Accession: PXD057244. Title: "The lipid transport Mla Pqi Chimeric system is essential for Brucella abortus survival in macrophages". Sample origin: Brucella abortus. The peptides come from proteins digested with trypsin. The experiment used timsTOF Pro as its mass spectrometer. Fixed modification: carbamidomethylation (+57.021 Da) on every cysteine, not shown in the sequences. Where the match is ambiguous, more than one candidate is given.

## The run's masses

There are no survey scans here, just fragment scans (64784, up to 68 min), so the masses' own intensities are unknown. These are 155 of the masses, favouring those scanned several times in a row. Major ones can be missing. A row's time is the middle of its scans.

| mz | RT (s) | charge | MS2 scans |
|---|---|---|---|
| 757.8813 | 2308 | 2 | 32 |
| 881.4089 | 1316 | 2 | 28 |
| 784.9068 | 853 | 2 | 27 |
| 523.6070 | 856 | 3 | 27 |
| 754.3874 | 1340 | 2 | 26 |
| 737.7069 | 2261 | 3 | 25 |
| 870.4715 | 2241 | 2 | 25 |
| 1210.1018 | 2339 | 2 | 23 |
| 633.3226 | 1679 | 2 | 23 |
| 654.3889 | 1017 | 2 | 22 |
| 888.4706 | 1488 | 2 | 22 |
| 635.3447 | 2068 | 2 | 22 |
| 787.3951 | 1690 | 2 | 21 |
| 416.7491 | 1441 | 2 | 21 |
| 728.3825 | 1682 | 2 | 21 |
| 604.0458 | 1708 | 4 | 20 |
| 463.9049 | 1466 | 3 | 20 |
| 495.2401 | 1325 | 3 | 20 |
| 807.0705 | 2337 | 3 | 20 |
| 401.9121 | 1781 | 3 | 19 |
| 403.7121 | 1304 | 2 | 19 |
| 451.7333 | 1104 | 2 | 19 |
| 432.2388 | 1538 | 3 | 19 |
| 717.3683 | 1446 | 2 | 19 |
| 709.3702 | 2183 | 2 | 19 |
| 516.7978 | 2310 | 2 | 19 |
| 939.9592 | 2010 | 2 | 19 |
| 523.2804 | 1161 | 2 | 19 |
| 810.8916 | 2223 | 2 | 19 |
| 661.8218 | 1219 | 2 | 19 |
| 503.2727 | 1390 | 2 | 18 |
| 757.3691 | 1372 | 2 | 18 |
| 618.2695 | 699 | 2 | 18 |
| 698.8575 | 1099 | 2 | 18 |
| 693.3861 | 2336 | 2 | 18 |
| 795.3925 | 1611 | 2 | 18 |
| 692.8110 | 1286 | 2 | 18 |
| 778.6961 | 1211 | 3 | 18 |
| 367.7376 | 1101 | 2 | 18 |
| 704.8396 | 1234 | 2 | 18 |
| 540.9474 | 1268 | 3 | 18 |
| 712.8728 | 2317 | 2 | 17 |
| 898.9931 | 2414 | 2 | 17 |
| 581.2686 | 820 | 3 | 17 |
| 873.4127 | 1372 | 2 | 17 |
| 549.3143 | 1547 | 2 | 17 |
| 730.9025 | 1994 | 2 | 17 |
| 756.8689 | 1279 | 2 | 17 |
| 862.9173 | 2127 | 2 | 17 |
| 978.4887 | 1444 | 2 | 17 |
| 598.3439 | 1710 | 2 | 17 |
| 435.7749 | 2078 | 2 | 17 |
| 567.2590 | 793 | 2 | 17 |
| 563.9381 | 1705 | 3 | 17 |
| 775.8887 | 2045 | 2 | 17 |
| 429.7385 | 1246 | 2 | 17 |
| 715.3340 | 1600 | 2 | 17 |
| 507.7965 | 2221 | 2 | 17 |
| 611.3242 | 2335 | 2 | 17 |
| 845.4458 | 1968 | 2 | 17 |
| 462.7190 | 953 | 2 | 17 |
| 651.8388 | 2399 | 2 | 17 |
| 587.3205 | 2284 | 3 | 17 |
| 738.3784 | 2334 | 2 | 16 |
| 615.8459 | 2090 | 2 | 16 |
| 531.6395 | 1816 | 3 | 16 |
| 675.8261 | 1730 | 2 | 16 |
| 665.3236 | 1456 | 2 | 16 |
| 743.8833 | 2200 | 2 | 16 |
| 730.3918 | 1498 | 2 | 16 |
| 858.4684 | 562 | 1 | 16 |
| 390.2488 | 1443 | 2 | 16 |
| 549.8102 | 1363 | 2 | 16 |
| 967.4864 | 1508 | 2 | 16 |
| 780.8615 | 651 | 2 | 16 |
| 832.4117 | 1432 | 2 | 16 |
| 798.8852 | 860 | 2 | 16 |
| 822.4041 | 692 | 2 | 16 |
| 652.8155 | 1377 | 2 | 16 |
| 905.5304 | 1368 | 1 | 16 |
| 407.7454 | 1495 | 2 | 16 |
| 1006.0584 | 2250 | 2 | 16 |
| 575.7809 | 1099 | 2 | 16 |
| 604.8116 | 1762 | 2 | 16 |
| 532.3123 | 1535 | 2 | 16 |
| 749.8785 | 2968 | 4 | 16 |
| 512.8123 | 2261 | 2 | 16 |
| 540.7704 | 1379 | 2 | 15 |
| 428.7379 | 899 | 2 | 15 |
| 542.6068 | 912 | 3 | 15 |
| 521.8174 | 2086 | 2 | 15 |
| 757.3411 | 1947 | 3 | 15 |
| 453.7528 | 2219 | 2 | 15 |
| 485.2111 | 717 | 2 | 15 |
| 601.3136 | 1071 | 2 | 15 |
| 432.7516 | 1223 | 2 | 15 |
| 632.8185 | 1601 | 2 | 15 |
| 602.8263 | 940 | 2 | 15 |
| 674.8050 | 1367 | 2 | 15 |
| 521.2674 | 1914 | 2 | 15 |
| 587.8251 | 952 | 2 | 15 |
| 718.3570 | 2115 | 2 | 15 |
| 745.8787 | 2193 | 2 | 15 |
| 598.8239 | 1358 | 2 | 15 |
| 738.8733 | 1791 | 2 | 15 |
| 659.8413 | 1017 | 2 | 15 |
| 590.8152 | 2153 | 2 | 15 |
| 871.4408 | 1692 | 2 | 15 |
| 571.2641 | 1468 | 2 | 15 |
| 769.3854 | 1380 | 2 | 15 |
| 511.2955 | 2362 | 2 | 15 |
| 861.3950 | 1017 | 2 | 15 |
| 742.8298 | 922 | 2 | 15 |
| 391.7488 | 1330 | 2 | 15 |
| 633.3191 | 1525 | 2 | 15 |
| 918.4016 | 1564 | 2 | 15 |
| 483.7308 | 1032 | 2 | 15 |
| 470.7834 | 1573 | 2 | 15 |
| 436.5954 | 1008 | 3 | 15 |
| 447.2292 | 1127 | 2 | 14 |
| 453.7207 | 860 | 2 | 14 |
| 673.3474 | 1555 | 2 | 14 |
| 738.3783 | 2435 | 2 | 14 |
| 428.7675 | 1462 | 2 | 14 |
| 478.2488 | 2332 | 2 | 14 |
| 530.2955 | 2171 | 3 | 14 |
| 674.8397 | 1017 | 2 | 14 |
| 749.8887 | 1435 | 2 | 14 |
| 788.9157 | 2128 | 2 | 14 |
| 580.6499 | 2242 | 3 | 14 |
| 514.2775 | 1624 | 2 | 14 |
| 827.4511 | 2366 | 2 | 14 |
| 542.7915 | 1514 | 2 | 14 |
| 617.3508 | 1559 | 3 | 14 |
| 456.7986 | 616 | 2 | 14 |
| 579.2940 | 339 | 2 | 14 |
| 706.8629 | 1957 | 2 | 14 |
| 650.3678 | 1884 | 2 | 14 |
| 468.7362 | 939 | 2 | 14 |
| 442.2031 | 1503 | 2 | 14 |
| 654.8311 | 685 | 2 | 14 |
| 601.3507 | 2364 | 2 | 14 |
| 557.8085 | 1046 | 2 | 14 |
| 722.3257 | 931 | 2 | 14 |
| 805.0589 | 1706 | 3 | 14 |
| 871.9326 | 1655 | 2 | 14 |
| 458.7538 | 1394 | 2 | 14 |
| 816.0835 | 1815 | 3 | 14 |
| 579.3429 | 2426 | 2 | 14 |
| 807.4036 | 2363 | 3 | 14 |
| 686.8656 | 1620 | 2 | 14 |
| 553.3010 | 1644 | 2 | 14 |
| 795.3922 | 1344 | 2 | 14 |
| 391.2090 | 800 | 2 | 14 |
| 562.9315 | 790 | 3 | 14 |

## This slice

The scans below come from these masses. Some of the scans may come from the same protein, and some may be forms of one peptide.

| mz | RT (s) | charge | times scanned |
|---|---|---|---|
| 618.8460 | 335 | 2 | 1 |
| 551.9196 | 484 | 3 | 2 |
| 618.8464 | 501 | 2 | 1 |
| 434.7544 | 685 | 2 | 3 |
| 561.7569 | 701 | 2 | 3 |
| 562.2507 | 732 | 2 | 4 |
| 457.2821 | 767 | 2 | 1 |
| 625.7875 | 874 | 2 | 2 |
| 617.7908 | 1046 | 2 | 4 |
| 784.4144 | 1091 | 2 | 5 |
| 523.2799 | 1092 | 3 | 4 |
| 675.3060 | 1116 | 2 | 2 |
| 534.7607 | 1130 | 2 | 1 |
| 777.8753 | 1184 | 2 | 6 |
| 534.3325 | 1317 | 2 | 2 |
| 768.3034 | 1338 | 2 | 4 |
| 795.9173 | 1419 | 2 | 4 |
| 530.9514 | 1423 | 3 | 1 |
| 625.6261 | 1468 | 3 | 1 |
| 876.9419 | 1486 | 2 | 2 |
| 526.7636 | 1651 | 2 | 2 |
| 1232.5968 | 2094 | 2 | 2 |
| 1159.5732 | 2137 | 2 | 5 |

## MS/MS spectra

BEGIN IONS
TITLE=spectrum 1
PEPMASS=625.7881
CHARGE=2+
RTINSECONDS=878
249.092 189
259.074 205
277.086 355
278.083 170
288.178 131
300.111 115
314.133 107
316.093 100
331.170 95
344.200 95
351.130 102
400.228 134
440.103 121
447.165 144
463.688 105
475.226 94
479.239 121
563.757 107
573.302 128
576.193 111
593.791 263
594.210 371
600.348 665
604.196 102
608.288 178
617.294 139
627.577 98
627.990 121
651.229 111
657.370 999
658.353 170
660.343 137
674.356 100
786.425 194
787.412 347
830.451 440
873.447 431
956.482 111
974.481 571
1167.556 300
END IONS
Rank 1: M[Oxidation]ETSEGPASGLR (90%)
From: HTH cro/C1-type domain-containing protein (BruAb1_0291, Q57F90)
Ion assignments:
| m/z | ion |
|---|---|
| 249.092 | a2 |
| 259.074 | b2-H2O |
| 277.086 | b2 |
| 314.133 | b3-CH4SO |
| 479.239 | y10-NH3++ |
| 593.791 | precursor-CH4SO++ |
| 594.210 | b5 |
| 600.348 | y6 |
| 651.229 | b6 |
| 657.370 | y7 |
| 873.447 | y9 |
| 956.482 | y10-H2O |

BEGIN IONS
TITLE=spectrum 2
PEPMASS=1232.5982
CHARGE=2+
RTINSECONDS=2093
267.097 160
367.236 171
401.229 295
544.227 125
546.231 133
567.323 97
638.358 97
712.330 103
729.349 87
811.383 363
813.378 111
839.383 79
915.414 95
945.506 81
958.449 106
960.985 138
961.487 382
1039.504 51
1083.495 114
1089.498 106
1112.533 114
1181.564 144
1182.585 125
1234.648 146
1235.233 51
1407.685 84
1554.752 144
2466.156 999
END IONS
Rank 1: VEEADPAVVEAAPVEASAEEAGAPR (90%)
From: DUF4167 domain-containing protein (BruAb1_1844, Q57B26)
Ion assignments:
| m/z | ion |
|---|---|
| 367.236 | internal-PAVV |
| 544.227 | b5 |
| 712.330 | y7-NH3 |
| 729.349 | y7 |
| 811.383 | b8 |
| 958.449 | y10 |
| 960.985 | y20++ |
| 1039.504 | b10 |
| 1181.564 | b12 |
| 1407.685 | y15-H2O |
| 1554.752 | y16 |

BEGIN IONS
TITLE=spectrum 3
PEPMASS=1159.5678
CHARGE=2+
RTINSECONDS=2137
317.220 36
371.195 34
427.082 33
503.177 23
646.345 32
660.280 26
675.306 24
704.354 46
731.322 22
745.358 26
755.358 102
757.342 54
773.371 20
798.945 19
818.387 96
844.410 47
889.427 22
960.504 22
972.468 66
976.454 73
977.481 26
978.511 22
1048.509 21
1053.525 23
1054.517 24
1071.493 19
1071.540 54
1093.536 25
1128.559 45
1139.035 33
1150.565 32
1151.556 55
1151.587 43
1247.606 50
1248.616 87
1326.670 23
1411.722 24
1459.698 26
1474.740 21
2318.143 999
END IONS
Rank 1: no peptide assigned
Seems to contain ions of: INTSEEVAQVGTISANGEAEIGK/2 at m/z 1159.08, with y3 317.220, y6 646.345, b7 773.371, b8 844.410, b9 972.468, b11 1128.559

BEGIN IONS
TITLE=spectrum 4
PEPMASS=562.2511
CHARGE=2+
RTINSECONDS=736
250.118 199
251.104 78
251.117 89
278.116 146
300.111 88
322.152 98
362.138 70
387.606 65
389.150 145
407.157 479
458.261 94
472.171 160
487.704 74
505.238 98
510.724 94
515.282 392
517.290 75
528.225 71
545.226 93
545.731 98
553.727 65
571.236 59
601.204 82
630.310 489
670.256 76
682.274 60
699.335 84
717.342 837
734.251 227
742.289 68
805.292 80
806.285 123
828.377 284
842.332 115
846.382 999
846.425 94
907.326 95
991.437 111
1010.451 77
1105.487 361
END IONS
Rank 1: NYESN[Deamidated]GPDVK (99%)
From: DUF4167 domain-containing protein (BruAb1_1844, Q57B26)
Ion assignments:
| m/z | ion |
|---|---|
| 250.118 | a2 |
| 278.116 | b2 |
| 389.150 | b3-H2O |
| 407.157 | b3 |
| 458.261 | y4 |
| 515.282 | y5 |
| 630.310 | y6 |
| 699.335 | y7-H2O |
| 717.342 | y7 |
| 828.377 | y8-H2O |
| 846.382 | y8 |
| 991.437 | y9-H2O |

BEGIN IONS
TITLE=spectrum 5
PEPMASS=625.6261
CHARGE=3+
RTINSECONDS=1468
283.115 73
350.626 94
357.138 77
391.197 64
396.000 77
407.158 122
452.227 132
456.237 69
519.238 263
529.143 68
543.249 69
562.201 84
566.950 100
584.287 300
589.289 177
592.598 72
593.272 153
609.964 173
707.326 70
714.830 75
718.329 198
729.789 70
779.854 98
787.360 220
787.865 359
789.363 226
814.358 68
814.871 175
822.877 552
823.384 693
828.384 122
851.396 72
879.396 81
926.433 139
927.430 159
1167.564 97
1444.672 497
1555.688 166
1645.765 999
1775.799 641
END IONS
Rank 1: VMAENYLQHAEHYNR (99%)
From: DUF4167 domain-containing protein (BruAb1_1844, Q57B26)
Ion assignments:
| m/z | ion |
|---|---|
| 391.197 | internal-NYL |
| 407.158 | internal-ENY |
| 452.227 | y3 |
| 519.238 | y8-NH3++ |
| 584.287 | y9++ |
| 589.289 | y4 |
| 718.329 | y5 |
| 787.360 | y12++ |
| 787.865 | y12++ M+1 |
| 789.363 | y6 |
| 814.358 | y13-NH3++ |
| 822.877 | y13++ |
| 823.384 | y13++ M+1 |
| 879.396 | y14-H2O++ |
| 926.433 | y7 |
| 927.430 | y7 M+1 |
| 1167.564 | y9 |
| 1444.672 | y11 |
| 1555.688 | y12-H2O |
| 1775.799 | y14 |

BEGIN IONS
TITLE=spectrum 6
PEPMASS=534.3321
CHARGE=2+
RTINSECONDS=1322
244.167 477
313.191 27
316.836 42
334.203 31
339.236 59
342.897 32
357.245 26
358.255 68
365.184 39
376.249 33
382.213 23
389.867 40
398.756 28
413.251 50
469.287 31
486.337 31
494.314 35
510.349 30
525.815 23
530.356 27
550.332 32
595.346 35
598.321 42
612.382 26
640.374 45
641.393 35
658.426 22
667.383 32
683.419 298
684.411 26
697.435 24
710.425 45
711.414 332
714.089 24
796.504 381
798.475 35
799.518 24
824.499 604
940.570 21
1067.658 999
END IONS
Rank 1: LRELQALPK (98%)
From: Uncharacterized protein (BruAb2_0857, Q577D6)
Ion assignments:
| m/z | ion |
|---|---|
| 244.167 | y2 |
| 357.245 | y3 |
| 382.213 | b3-NH3 |
| 494.314 | b4-H2O |
| 525.815 | precursor-NH3++ |
| 612.382 | a5 |
| 640.374 | b5 |
| 683.419 | a6 |
| 711.414 | b6 |
| 796.504 | a7 |
| 798.475 | y7 |
| 824.499 | b7 |
| 1067.658 | precursor |

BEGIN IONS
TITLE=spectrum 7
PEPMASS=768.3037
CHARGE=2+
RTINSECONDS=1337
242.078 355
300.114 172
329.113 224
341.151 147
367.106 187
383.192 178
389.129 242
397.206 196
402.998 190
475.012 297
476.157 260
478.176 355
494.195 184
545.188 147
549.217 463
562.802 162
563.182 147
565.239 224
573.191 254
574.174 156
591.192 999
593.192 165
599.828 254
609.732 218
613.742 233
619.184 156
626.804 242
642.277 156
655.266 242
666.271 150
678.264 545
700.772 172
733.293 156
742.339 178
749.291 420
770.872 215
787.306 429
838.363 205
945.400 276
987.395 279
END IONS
Rank 1: DSGDDTPVAEAADSDA (90%)
From: DUF4167 domain-containing protein (BruAb1_1844, Q57B26)
Ion assignments:
| m/z | ion |
|---|---|
| 242.078 | b3-H2O |
| 389.129 | y4-H2O |
| 397.206 | internal-PVAE |
| 478.176 | y5 |
| 549.217 | y6 |
| 591.192 | b6 |
| 678.264 | y7 |
| 749.291 | y8 |
| 787.306 | b8 |
| 945.400 | y10 |
| 987.395 | b10 |

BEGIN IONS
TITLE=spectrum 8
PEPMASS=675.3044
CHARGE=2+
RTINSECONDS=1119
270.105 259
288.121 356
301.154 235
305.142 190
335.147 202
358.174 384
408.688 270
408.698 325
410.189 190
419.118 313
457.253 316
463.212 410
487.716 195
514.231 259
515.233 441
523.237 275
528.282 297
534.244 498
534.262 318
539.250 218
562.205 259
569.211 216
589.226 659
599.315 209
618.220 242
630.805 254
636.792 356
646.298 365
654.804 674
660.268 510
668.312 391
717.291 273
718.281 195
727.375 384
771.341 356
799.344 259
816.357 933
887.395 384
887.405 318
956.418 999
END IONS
Rank 1: VCEEAAGVASAAQS (90%)
From: Uncharacterized protein (BruAb2_0857, Q577D6)
Ion assignments:
| m/z | ion |
|---|---|
| 288.121 | y3-NH3 |
| 305.142 | y3 |
| 358.174 | y4-H2O |
| 463.212 | y5 |
| 534.244 | y6 |
| 589.226 | b5 |
| 660.268 | b6 |
| 717.291 | b7 |
| 816.357 | b8 |
| 887.395 | b9 |
| 956.418 | b10-H2O |

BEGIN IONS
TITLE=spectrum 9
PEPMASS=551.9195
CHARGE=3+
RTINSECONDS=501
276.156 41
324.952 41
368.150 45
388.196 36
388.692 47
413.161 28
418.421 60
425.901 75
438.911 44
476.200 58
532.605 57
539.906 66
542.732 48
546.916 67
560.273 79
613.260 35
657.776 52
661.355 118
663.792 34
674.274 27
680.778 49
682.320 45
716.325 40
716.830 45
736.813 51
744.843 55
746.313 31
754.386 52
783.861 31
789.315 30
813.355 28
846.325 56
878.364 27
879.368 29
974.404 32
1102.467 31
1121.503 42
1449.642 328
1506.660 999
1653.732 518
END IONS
Rank 1: FGSEDRADDKQEEK (90%)
From: DUF4167 domain-containing protein (BruAb1_1844, Q57B26)
Ion assignments:
| m/z | ion |
|---|---|
| 276.156 | y2 |
| 388.692 | y6++ |
| 661.355 | y5 |
| 716.325 | y12-H2O++ |
| 716.830 | y12-H2O++ M+1 |
| 744.843 | y13-H2O++ |
| 746.313 | b7-NH3 |
| 878.364 | b8 |
| 879.368 | b8 M+1 |
| 1449.642 | y12 |
| 1506.660 | y13 |
| 1653.732 | precursor |

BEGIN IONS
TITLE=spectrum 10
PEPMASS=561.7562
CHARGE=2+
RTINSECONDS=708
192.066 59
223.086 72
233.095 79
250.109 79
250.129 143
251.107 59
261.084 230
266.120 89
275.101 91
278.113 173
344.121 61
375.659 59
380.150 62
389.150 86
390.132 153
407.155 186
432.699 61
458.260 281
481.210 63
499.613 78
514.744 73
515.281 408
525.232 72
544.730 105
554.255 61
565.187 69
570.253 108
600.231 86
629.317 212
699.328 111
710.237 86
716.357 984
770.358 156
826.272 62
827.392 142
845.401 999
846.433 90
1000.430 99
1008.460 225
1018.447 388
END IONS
Compared with scan 4, this peptide measures about 0.99 Da lighter. The peaks in common include scan 4's b2, b3, y4 and y5. Moved by the same mass: that scan's y6 to 629.317, y7 to 716.357, y8 to 845.401.
Rank 1: NYESNGPDVK (99%)
From: DUF4167 domain-containing protein (BruAb1_1844, Q57B26)
Ion assignments:
| m/z | ion |
|---|---|
| 261.084 | b2-NH3 |
| 278.113 | b2 |
| 390.132 | b3-NH3 |
| 407.155 | b3 |
| 458.260 | y4 |
| 515.281 | y5 |
| 629.317 | y6 |
| 699.328 | y7-NH3 |
| 716.357 | y7 |
| 827.392 | y8-H2O |
| 845.401 | y8 |
| 1008.460 | y9 |

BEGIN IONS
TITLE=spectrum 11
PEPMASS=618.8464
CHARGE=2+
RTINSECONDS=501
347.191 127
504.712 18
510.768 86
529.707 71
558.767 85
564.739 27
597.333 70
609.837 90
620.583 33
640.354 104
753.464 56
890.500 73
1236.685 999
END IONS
Rank 1: IRGNAQHIAEK (60%)
From: DUF4167 domain-containing protein (BruAb1_1844, Q57B26), if the peptide is right
Ion assignments:
| m/z | ion |
|---|---|
| 347.191 | y3 |
| 597.333 | y5 |
| 609.837 | precursor-H2O++ |
| 640.354 | b6 |
| 890.500 | b8 |
| 1236.685 | precursor |

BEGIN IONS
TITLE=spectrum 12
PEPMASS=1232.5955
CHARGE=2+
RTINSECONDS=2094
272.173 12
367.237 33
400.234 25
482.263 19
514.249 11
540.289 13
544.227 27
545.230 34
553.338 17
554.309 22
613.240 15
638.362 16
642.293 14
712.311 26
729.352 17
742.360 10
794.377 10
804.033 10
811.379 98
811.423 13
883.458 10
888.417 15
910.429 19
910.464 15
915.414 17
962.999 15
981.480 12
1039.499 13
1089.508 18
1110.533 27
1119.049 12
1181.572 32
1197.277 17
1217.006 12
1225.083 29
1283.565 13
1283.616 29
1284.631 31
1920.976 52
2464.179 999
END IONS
Same precursor as scan 2 and at about the same time. The peaks in common include that scan's b5, b8, b10, b12 and y7.
Rank 1: VEEADPAVVEAAPVEASAEEAGAPR (90%)
From: DUF4167 domain-containing protein (BruAb1_1844, Q57B26)
Ion assignments:
| m/z | ion |
|---|---|
| 272.173 | y2 |
| 367.237 | internal-PAVV |
| 400.234 | y4 |
| 544.227 | b5 |
| 712.311 | b7 |
| 729.352 | y7 |
| 811.379 | b8 |
| 910.464 | b9 |
| 1039.499 | b10 |
| 1110.533 | b11 |
| 1181.572 | b12 |
| 1283.616 | y13 |
| 1920.976 | y20 |
| 2464.179 | precursor |

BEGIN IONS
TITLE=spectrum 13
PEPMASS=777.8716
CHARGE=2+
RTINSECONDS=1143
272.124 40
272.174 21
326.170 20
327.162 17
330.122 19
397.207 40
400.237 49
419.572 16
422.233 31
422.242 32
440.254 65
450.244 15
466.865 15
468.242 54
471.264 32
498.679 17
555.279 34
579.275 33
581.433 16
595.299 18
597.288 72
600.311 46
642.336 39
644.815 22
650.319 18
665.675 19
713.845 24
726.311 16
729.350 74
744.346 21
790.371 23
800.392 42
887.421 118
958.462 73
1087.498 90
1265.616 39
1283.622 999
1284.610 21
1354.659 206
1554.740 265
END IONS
Against scan 12, this peptide measures about 909.45 Da lighter. Recurring here: that scan's y2, y4, y7 and y13. Shifted by that mass: that scan's b12 to 272.124 (b3 here).
Rank 1: EAAPVEASAEEAGAPR (99%)
From: DUF4167 domain-containing protein (BruAb1_1844, Q57B26)
Ion assignments:
| m/z | ion |
|---|---|
| 272.124 | b3 |
| 272.174 | y2 |
| 326.170 | internal-PVE |
| 397.207 | internal-APVE |
| 400.237 | y4 |
| 468.242 | b5 |
| 471.264 | y5 |
| 555.279 | internal-PVEASA |
| 579.275 | b6-H2O |
| 597.288 | b6 |
| 600.311 | y6 |
| 650.319 | b7-H2O |
| 729.350 | y7 |
| 800.392 | y8 |
| 887.421 | y9 |
| 958.462 | y10 |
| 1087.498 | y11 |
| 1265.616 | y13-H2O |
| 1283.622 | y13 |
| 1354.659 | y14 |
| 1554.740 | precursor |

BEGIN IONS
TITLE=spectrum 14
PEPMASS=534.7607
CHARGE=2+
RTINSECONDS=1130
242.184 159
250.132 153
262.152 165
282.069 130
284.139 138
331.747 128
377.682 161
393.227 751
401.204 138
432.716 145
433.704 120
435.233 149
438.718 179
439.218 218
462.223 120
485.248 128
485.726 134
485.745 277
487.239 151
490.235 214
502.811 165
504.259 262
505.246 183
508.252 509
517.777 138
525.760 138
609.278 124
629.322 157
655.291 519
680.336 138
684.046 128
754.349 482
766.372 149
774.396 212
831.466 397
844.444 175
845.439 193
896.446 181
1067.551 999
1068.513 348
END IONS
Rank 1: VSQVM[Oxidation]DFAR (99%)
From: ATP-dependent Clp protease adapter protein ClpS (clpS, Q57CW9)
Ion assignments:
| m/z | ion |
|---|---|
| 377.682 | y6++ |
| 393.227 | y3 |
| 490.235 | y4-H2O |
| 508.252 | y4 |
| 525.760 | precursor-H2O++ |
| 655.291 | y5 |
| 754.349 | y6 |
| 1068.513 | precursor |

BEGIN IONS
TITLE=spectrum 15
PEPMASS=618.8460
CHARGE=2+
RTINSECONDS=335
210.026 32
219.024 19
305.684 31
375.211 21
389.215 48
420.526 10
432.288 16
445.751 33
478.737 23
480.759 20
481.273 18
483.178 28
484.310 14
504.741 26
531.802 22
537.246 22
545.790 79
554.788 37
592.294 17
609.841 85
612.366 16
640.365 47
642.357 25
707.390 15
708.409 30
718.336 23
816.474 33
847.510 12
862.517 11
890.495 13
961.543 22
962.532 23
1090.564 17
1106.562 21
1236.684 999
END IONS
Rank 1: IRGNAQHIAEK (95%)
From: DUF4167 domain-containing protein (BruAb1_1844, Q57B26)
Ion assignments:
| m/z | ion |
|---|---|
| 389.215 | b7++ |
| 445.751 | b8++ |
| 481.273 | b9++ |
| 545.790 | b10++ |
| 609.841 | precursor-H2O++ |
| 640.365 | b6 |
| 707.390 | y6-H2O |
| 890.495 | b8 |
| 961.543 | b9 |
| 1090.564 | b10 |
| 1106.562 | y10-NH3 |
| 1236.684 | precursor |

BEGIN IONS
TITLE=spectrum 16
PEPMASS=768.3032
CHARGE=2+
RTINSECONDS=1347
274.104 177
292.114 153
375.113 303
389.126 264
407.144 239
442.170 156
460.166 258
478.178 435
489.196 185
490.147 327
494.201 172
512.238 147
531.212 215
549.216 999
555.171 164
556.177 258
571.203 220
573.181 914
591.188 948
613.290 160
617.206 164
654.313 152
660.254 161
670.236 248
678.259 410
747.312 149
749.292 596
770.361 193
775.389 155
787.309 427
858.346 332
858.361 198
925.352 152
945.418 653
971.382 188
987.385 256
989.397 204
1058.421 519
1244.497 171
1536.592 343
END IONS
Same precursor as scan 7 and at about the same time. Shared peaks include scan 7's b6, b8, b10, y5, y6, y7, y8 and y10.
Rank 1: DSGDDTPVAEAADSDA (99%)
From: DUF4167 domain-containing protein (BruAb1_1844, Q57B26)
Ion assignments:
| m/z | ion |
|---|---|
| 274.104 | y3-H2O |
| 292.114 | y3 |
| 375.113 | b4 |
| 389.126 | y4-H2O |
| 407.144 | y4 |
| 460.166 | y5-H2O |
| 478.178 | y5 |
| 490.147 | b5 |
| 531.212 | y6-H2O |
| 549.216 | y6 |
| 573.181 | b6-H2O |
| 591.188 | b6 |
| 660.254 | y7-H2O |
| 670.236 | b7-H2O |
| 678.259 | y7 |
| 749.292 | y8 |
| 787.309 | b8 |
| 858.346 | b9 |
| 945.418 | y10 |
| 987.385 | b10 |
| 1058.421 | b11 |
| 1244.497 | b13 |

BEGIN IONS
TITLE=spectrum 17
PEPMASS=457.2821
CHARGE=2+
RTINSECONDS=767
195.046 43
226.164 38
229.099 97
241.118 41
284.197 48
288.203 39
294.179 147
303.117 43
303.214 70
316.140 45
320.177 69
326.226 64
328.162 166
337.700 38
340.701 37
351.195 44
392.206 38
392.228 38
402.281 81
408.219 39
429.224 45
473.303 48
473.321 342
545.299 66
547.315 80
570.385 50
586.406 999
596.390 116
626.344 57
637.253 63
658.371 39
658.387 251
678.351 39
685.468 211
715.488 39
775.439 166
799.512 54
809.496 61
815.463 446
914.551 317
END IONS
Rank 1: NNVLAVKR (99%)
From: HTH cro/C1-type domain-containing protein (BruAb1_0291, Q57F90)
Ion assignments:
| m/z | ion |
|---|---|
| 284.197 | internal-VLA |
| 303.214 | y2 |
| 328.162 | b3 |
| 402.281 | y3 |
| 473.321 | y4 |
| 586.406 | y5 |
| 685.468 | y6 |
| 799.512 | y7 |

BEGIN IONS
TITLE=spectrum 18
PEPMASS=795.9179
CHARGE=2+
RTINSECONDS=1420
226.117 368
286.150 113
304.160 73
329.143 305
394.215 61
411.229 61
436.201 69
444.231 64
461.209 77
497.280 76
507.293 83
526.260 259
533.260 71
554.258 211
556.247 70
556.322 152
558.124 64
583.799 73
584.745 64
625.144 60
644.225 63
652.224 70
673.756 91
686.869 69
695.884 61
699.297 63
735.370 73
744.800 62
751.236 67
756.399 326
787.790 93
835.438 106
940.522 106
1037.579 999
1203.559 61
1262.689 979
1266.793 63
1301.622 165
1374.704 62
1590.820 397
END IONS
Rank 1: AEQPQPAIEAPAAAAR (90%)
From: DUF4167 domain-containing protein (BruAb1_1844, Q57B26)
Ion assignments:
| m/z | ion |
|---|---|
| 329.143 | b3 |
| 507.293 | internal-PQPAI |
| 526.260 | a5 |
| 554.258 | b5 |
| 556.322 | y6 |
| 686.869 | y14-H2O++ |
| 695.884 | y14++ |
| 756.399 | y8 |
| 835.438 | b8 |
| 940.522 | y10 |
| 1037.579 | y11 |
| 1262.689 | y13 |
| 1590.820 | precursor |

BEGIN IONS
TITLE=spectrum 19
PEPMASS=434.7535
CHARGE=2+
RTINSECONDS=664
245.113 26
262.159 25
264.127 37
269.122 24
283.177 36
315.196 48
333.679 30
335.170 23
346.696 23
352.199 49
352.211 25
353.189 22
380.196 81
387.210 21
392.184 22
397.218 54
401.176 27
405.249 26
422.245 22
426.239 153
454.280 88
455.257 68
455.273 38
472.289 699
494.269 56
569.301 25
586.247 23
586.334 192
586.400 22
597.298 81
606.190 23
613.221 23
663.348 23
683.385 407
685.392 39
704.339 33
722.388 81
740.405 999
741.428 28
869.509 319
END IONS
Rank 1: KGPNPLSR (99%)
From: DUF4167 domain-containing protein (BruAb1_1844, Q57B26)
Ion assignments:
| m/z | ion |
|---|---|
| 269.122 | internal-GPN |
| 283.177 | b3 |
| 333.679 | y6-NH3++ |
| 380.196 | b4-NH3 |
| 397.218 | b4 |
| 426.239 | precursor-NH3++ |
| 454.280 | y4-H2O |
| 455.257 | y4-NH3 |
| 472.289 | y4 |
| 494.269 | b5 |
| 569.301 | y5-NH3 |
| 586.334 | y5 |
| 683.385 | y6 |
| 722.388 | y7-H2O |
| 740.405 | y7 |

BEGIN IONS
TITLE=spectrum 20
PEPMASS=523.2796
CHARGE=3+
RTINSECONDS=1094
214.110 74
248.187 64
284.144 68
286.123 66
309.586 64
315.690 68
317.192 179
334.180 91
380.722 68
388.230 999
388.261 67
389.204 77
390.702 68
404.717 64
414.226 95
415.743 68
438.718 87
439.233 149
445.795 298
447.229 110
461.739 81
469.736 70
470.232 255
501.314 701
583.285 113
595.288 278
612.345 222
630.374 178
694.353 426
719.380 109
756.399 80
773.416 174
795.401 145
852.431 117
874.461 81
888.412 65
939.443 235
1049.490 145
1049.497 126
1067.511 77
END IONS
Rank 1: SEIHQVTGSQIAAAR (99%)
From: HTH cro/C1-type domain-containing protein (BruAb1_0291, Q57F90)
Ion assignments:
| m/z | ion |
|---|---|
| 317.192 | y3 |
| 388.230 | y4 |
| 389.204 | b7-H2O++ |
| 470.232 | b9++ |
| 501.314 | y5 |
| 595.288 | b5 |
| 612.345 | y6-NH3 |
| 694.353 | b6 |
| 756.399 | y8-NH3 |
| 773.416 | y8 |
| 795.401 | b7 |
| 852.431 | b8 |
| 874.461 | y9 |
| 939.443 | b9 |
| 1049.497 | b10-H2O |
| 1067.511 | b10 |

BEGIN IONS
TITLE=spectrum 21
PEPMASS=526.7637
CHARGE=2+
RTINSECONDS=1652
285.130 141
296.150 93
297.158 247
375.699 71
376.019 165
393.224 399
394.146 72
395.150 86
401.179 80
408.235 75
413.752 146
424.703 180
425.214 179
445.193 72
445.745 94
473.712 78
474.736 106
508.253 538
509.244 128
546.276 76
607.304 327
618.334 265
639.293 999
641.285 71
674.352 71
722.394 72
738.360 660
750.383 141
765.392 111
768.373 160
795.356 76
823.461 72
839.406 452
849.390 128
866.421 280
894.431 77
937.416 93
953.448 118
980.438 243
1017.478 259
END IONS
Compared with scan 14, the neutral mass is about 15.99 Da lighter. Recurring here: that scan's y3 and y4. Shifted by that mass: that scan's y5 to 639.293, y6 to 738.360.
Rank 1: VSQVMDFAR (99%)
From: ATP-dependent Clp protease adapter protein ClpS (clpS, Q57CW9)
Ion assignments:
| m/z | ion |
|---|---|
| 297.158 | b3-H2O |
| 393.224 | y3 |
| 394.146 | internal-MDF |
| 424.703 | y7-H2O++ |
| 508.253 | y4 |
| 639.293 | y5 |
| 738.360 | y6 |
| 849.390 | y7-NH3 |
| 866.421 | y7 |
| 953.448 | y8 |

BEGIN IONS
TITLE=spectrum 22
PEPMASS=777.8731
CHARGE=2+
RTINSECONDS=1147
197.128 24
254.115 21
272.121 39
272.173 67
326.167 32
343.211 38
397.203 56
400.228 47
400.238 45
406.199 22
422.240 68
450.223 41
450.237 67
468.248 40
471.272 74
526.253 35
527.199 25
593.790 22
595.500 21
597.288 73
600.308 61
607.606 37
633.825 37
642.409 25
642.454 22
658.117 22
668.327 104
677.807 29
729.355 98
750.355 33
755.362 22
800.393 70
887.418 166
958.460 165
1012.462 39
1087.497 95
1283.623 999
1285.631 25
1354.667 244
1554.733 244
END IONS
Same precursor as scan 13 and at about the same time. The peaks in common include scan 13's y6, y7, y8, y9, y10, y11, y13 and y14.
Rank 1: EAAPVEASAEEAGAPR (99%)
From: DUF4167 domain-containing protein (BruAb1_1844, Q57B26)
Ion assignments:
| m/z | ion |
|---|---|
| 197.128 | internal-PV |
| 254.115 | b3-H2O |
| 272.121 | b3 |
| 272.173 | y2 |
| 343.211 | y3 |
| 400.228 | y4 |
| 450.237 | b5-H2O |
| 468.248 | b5 |
| 471.272 | y5 |
| 593.790 | y12++ |
| 597.288 | b6 |
| 600.308 | y6 |
| 668.327 | b7 |
| 729.355 | y7 |
| 755.362 | b8 |
| 800.393 | y8 |
| 887.418 | y9 |
| 958.460 | y10 |
| 1087.497 | y11 |
| 1283.623 | y13 |
| 1354.667 | y14 |
| 1554.733 | precursor |

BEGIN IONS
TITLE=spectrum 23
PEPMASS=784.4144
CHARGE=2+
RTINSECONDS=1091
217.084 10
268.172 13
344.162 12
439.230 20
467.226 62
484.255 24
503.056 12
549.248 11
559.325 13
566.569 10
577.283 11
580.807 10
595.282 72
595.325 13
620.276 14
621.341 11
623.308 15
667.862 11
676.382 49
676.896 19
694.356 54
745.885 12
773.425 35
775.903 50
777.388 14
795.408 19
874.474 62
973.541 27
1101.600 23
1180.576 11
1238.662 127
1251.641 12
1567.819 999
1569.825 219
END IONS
The same neutral mass as scan 20, in a different charge state and at about the same time. Shared peaks include scan 20's b5, b6, b7, y8 and y9.
Rank 1: SEIHQVTGSQIAAAR (99%)
From: HTH cro/C1-type domain-containing protein (BruAb1_0291, Q57F90)
Ion assignments:
| m/z | ion |
|---|---|
| 217.084 | b2 |
| 439.230 | a4 |
| 467.226 | b4 |
| 577.283 | b5-H2O |
| 595.282 | b5 |
| 667.862 | y13-NH3++ |
| 676.382 | y13++ |
| 694.356 | b6 |
| 773.425 | y8 |
| 775.903 | precursor-NH3++ |
| 777.388 | b7-H2O |
| 795.408 | b7 |
| 874.474 | y9 |
| 973.541 | y10 |
| 1101.600 | y11 |
| 1180.576 | b11 |
| 1238.662 | y12 |
| 1251.641 | b12 |
| 1567.819 | precursor |

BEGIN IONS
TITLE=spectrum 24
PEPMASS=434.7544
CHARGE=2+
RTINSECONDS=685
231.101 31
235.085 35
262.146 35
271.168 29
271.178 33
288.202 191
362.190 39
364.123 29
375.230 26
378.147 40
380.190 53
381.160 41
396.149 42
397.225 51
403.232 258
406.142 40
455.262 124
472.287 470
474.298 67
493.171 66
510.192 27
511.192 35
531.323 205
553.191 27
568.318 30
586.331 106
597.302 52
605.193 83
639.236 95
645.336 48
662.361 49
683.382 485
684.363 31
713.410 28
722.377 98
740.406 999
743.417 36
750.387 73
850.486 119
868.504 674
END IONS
The same precursor as scan 19 and at about the same time. Recurring here: scan 19's b4, y4, y5, y6 and y7.
Rank 1: KGPNPLSR (99%)
From: DUF4167 domain-containing protein (BruAb1_1844, Q57B26)
Ion assignments:
| m/z | ion |
|---|---|
| 262.146 | y2 |
| 362.190 | y7-NH3++ |
| 375.230 | y3 |
| 380.190 | b4-NH3 |
| 397.225 | b4 |
| 455.262 | y4-NH3 |
| 472.287 | y4 |
| 568.318 | y5-H2O |
| 586.331 | y5 |
| 683.382 | y6 |
| 740.406 | y7 |
| 868.504 | precursor |
Looks chimeric with: NHEEEMKDLR/3 at m/z 434.20, with y2 288.202, y3 403.232, b4 510.192, y4 531.323, b5 639.236, y5 662.361

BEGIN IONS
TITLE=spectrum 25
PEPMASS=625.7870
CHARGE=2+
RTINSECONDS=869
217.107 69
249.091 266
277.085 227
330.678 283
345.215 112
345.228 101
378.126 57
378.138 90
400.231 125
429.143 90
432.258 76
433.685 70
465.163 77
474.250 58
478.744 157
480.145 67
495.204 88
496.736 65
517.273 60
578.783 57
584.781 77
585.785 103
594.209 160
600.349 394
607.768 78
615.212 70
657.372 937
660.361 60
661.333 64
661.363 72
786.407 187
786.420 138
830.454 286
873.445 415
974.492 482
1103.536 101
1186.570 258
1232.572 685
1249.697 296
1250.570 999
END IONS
Same precursor as scan 1 and at about the same time. Shared peaks include that scan's b2, b5, y6, y7 and y9.
Rank 1: M[Oxidation]ETSEGPASGLR (99%)
From: HTH cro/C1-type domain-containing protein (BruAb1_0291, Q57F90)
Ion assignments:
| m/z | ion |
|---|---|
| 249.091 | a2 |
| 277.085 | b2 |
| 345.228 | y3 |
| 378.138 | b3 |
| 432.258 | y4 |
| 465.163 | b4 |
| 478.744 | y10-H2O++ |
| 594.209 | b5 |
| 600.349 | y6 |
| 657.372 | y7 |
| 786.407 | y8 |
| 873.445 | y9 |
| 974.492 | y10 |
| 1103.536 | y11 |
| 1250.570 | precursor |

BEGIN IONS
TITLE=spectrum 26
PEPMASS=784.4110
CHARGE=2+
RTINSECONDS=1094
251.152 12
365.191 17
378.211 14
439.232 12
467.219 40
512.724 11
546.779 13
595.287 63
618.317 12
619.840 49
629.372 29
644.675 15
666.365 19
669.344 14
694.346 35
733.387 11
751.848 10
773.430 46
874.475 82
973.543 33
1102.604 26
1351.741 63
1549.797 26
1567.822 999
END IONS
Same precursor as scan 23 and at about the same time. Recurring here: that scan's b4, b5, b6, y8, y9 and y10.
Rank 1: SEIHQVTGSQIAAAR (99%)
From: HTH cro/C1-type domain-containing protein (BruAb1_0291, Q57F90)
Ion assignments:
| m/z | ion |
|---|---|
| 365.191 | internal-HQV |
| 378.211 | y8-H2O++ |
| 439.232 | a4 |
| 467.219 | b4 |
| 595.287 | b5 |
| 619.840 | y12++ |
| 629.372 | y6 |
| 694.346 | b6 |
| 773.430 | y8 |
| 874.475 | y9 |
| 973.543 | y10 |
| 1351.741 | y13 |
| 1567.822 | precursor |

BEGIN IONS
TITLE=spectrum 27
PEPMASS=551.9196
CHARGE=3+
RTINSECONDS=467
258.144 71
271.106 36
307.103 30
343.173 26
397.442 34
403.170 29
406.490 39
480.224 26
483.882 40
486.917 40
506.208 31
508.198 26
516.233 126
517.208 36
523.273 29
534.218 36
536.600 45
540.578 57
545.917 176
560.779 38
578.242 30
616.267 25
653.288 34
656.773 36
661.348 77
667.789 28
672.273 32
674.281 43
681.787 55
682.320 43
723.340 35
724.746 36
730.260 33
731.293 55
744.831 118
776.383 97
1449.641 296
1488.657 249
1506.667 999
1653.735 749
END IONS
The same precursor as scan 9. Shared peaks include scan 9's y5, y12 and y13.
Rank 1: FGSEDRADDKQEEK (90%)
From: DUF4167 domain-containing protein (BruAb1_1844, Q57B26)
Ion assignments:
| m/z | ion |
|---|---|
| 258.144 | y2-H2O |
| 343.173 | internal-DRA |
| 516.233 | y4-NH3 |
| 545.917 | precursor-H2O+++ |
| 616.267 | b11-H2O++ |
| 661.348 | y5 |
| 674.281 | b6-H2O |
| 744.831 | y13-H2O++ |
| 776.383 | y6 |
| 1449.641 | y12 |
| 1488.657 | y13-H2O |
| 1506.667 | y13 |
| 1653.735 | precursor |

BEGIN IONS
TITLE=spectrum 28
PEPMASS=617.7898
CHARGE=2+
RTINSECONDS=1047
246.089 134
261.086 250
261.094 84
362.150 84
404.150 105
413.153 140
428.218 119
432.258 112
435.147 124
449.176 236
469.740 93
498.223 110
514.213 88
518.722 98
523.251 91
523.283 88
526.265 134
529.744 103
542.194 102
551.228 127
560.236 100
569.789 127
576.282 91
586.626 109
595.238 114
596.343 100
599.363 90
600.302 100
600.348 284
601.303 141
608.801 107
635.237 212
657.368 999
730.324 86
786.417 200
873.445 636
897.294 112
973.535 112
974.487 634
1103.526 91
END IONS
Against scan 25, this peptide measures about 15.99 Da lighter. Shared peaks include scan 25's y4, y6, y7, y8, y9, y10 and y11. Moved by the same mass: scan 25's b2 to 261.094, b4 to 449.176.
Rank 1: METSEGPASGLR (99%)
From: HTH cro/C1-type domain-containing protein (BruAb1_0291, Q57F90)
Ion assignments:
| m/z | ion |
|---|---|
| 261.094 | b2 |
| 428.218 | y9-H2O++ |
| 432.258 | y4 |
| 449.176 | b4 |
| 600.348 | y6 |
| 635.237 | b6 |
| 657.368 | y7 |
| 786.417 | y8 |
| 873.445 | y9 |
| 974.487 | y10 |
| 1103.526 | y11 |

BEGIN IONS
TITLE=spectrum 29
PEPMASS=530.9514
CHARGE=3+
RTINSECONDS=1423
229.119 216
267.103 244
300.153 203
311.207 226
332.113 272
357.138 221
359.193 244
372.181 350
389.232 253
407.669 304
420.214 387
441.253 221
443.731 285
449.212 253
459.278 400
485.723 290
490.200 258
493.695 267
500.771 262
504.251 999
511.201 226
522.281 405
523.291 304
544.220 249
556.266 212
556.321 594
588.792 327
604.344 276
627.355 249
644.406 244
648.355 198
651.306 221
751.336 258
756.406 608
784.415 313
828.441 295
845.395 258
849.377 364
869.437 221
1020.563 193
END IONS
Rank 1: AEQPQPAIEAPAAAAR (90%)
From: DUF4167 domain-containing protein (BruAb1_1844, Q57B26)
Ion assignments:
| m/z | ion |
|---|---|
| 556.321 | y6 |
| 627.355 | y7 |
| 651.306 | b6 |
| 756.406 | y8 |
| 1020.563 | y11-NH3 |

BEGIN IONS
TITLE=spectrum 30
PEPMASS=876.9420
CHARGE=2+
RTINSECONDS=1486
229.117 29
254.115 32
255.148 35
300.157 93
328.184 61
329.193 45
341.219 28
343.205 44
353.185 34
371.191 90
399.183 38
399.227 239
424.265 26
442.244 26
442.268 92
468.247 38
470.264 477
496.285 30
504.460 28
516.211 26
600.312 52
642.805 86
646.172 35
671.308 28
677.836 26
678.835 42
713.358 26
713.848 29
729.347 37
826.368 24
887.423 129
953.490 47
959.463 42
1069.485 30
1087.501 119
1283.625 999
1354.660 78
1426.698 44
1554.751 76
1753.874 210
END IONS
Compared with scan 22, this peptide measures about 198.14 Da heavier. The peaks in common include scan 22's y3, y6, y7, y9, y11, y13 and y14. Moved by the same mass: that scan's b3 to 470.264 (b5 here), b8 to 953.490 (b10 here).
Rank 1: VVEAAPVEASAEEAGAPR (99%)
From: DUF4167 domain-containing protein (BruAb1_1844, Q57B26)
Ion assignments:
| m/z | ion |
|---|---|
| 229.117 | internal-VE |
| 255.148 | y2-NH3 |
| 300.157 | internal-VEA |
| 328.184 | b3 |
| 343.205 | y3 |
| 371.191 | internal-VEAA |
| 399.227 | b4 |
| 442.268 | a5 |
| 470.264 | b5 |
| 600.312 | y6 |
| 677.836 | y14++ |
| 713.358 | y15++ |
| 729.347 | y7 |
| 887.423 | y9 |
| 953.490 | b10 |
| 1069.485 | y11-H2O |
| 1087.501 | y11 |
| 1283.625 | y13 |
| 1354.660 | y14 |
| 1554.751 | y16 |

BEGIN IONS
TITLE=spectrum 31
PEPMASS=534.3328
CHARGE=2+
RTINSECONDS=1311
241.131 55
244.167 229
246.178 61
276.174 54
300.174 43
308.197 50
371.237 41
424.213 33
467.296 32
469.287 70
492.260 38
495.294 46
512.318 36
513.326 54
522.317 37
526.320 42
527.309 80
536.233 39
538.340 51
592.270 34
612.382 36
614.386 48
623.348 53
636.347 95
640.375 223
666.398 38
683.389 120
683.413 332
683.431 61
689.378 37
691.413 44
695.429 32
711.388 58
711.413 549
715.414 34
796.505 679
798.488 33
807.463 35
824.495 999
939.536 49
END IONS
Same precursor as scan 6 and at about the same time. Recurring here: scan 6's b5, b6, b7 and y2.
Rank 1: LRELQALPK (99%)
From: Uncharacterized protein (BruAb2_0857, Q577D6)
Ion assignments:
| m/z | ion |
|---|---|
| 244.167 | y2 |
| 371.237 | a3 |
| 495.294 | b4-NH3 |
| 512.318 | b4 |
| 612.382 | a5 |
| 623.348 | b5-NH3 |
| 640.375 | b5 |
| 711.413 | b6 |
| 796.505 | a7 |
| 807.463 | b7-NH3 |
| 824.495 | b7 |

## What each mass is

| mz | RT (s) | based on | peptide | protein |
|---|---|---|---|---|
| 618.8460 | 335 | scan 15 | IRGNAQHIAEK | DUF4167 domain-containing protein (Q57B26) |
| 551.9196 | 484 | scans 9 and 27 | FGSEDRADDKQEEK | DUF4167 domain-containing protein (Q57B26) |
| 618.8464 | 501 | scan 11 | IRGNAQHIAEK (uncertain) | DUF4167 domain-containing protein (Q57B26), if the peptide is right |
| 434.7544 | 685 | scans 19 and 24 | KGPNPLSR | DUF4167 domain-containing protein (Q57B26) |
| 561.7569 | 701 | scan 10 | NYESNGPDVK | DUF4167 domain-containing protein (Q57B26) |
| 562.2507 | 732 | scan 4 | NYESN[Deamidated]GPDVK | DUF4167 domain-containing protein (Q57B26) |
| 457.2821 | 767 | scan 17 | NNVLAVKR | HTH cro/C1-type domain-containing protein (Q57F90) |
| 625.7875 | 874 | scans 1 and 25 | M[Oxidation]ETSEGPASGLR | HTH cro/C1-type domain-containing protein (Q57F90) |
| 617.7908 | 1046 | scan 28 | METSEGPASGLR | HTH cro/C1-type domain-containing protein (Q57F90) |
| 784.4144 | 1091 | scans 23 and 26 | SEIHQVTGSQIAAAR | HTH cro/C1-type domain-containing protein (Q57F90) |
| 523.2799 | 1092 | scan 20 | SEIHQVTGSQIAAAR | HTH cro/C1-type domain-containing protein (Q57F90) |
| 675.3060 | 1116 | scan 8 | VCEEAAGVASAAQS | Uncharacterized protein (Q577D6) |
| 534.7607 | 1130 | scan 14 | VSQVM[Oxidation]DFAR | clpS |
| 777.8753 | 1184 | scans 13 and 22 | EAAPVEASAEEAGAPR | DUF4167 domain-containing protein (Q57B26) |
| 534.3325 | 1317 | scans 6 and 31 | LRELQALPK | Uncharacterized protein (Q577D6) |
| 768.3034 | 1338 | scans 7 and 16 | DSGDDTPVAEAADSDA | DUF4167 domain-containing protein (Q57B26) |
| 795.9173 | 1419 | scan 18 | AEQPQPAIEAPAAAAR | DUF4167 domain-containing protein (Q57B26) |
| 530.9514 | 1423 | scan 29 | AEQPQPAIEAPAAAAR | DUF4167 domain-containing protein (Q57B26) |
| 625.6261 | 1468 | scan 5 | VMAENYLQHAEHYNR | DUF4167 domain-containing protein (Q57B26) |
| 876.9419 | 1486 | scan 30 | VVEAAPVEASAEEAGAPR | DUF4167 domain-containing protein (Q57B26) |
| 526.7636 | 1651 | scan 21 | VSQVMDFAR | clpS |
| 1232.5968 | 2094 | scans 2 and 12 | VEEADPAVVEAAPVEASAEEAGAPR | DUF4167 domain-containing protein (Q57B26) |
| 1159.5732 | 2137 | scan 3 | unassigned | - |

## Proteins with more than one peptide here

- Scans 1, 17, 20, 23, 25, 26 and 28: 3 peptides of HTH cro/C1-type domain-containing protein (BruAb1_0291, Q57F90). These scans cover residues 2-16 and 40-59 of its 86 residues.
- Scans 2, 4, 5, 7, 9, 10, 12, 13, 15, 16, 18, 19, 22, 24, 27, 29 and 30: 10 peptides of DUF4167 domain-containing protein (BruAb1_1844, Q57B26). These scans cover residues 14-42, 57-71, 167-221 and 237-252 of its 252 residues. Scan 11 may belong here too.
- Scans 6, 8 and 31: 2 peptides of Uncharacterized protein (BruAb2_0857, Q577D6). These scans cover residues 10-18 and 42-55 of its 55 residues.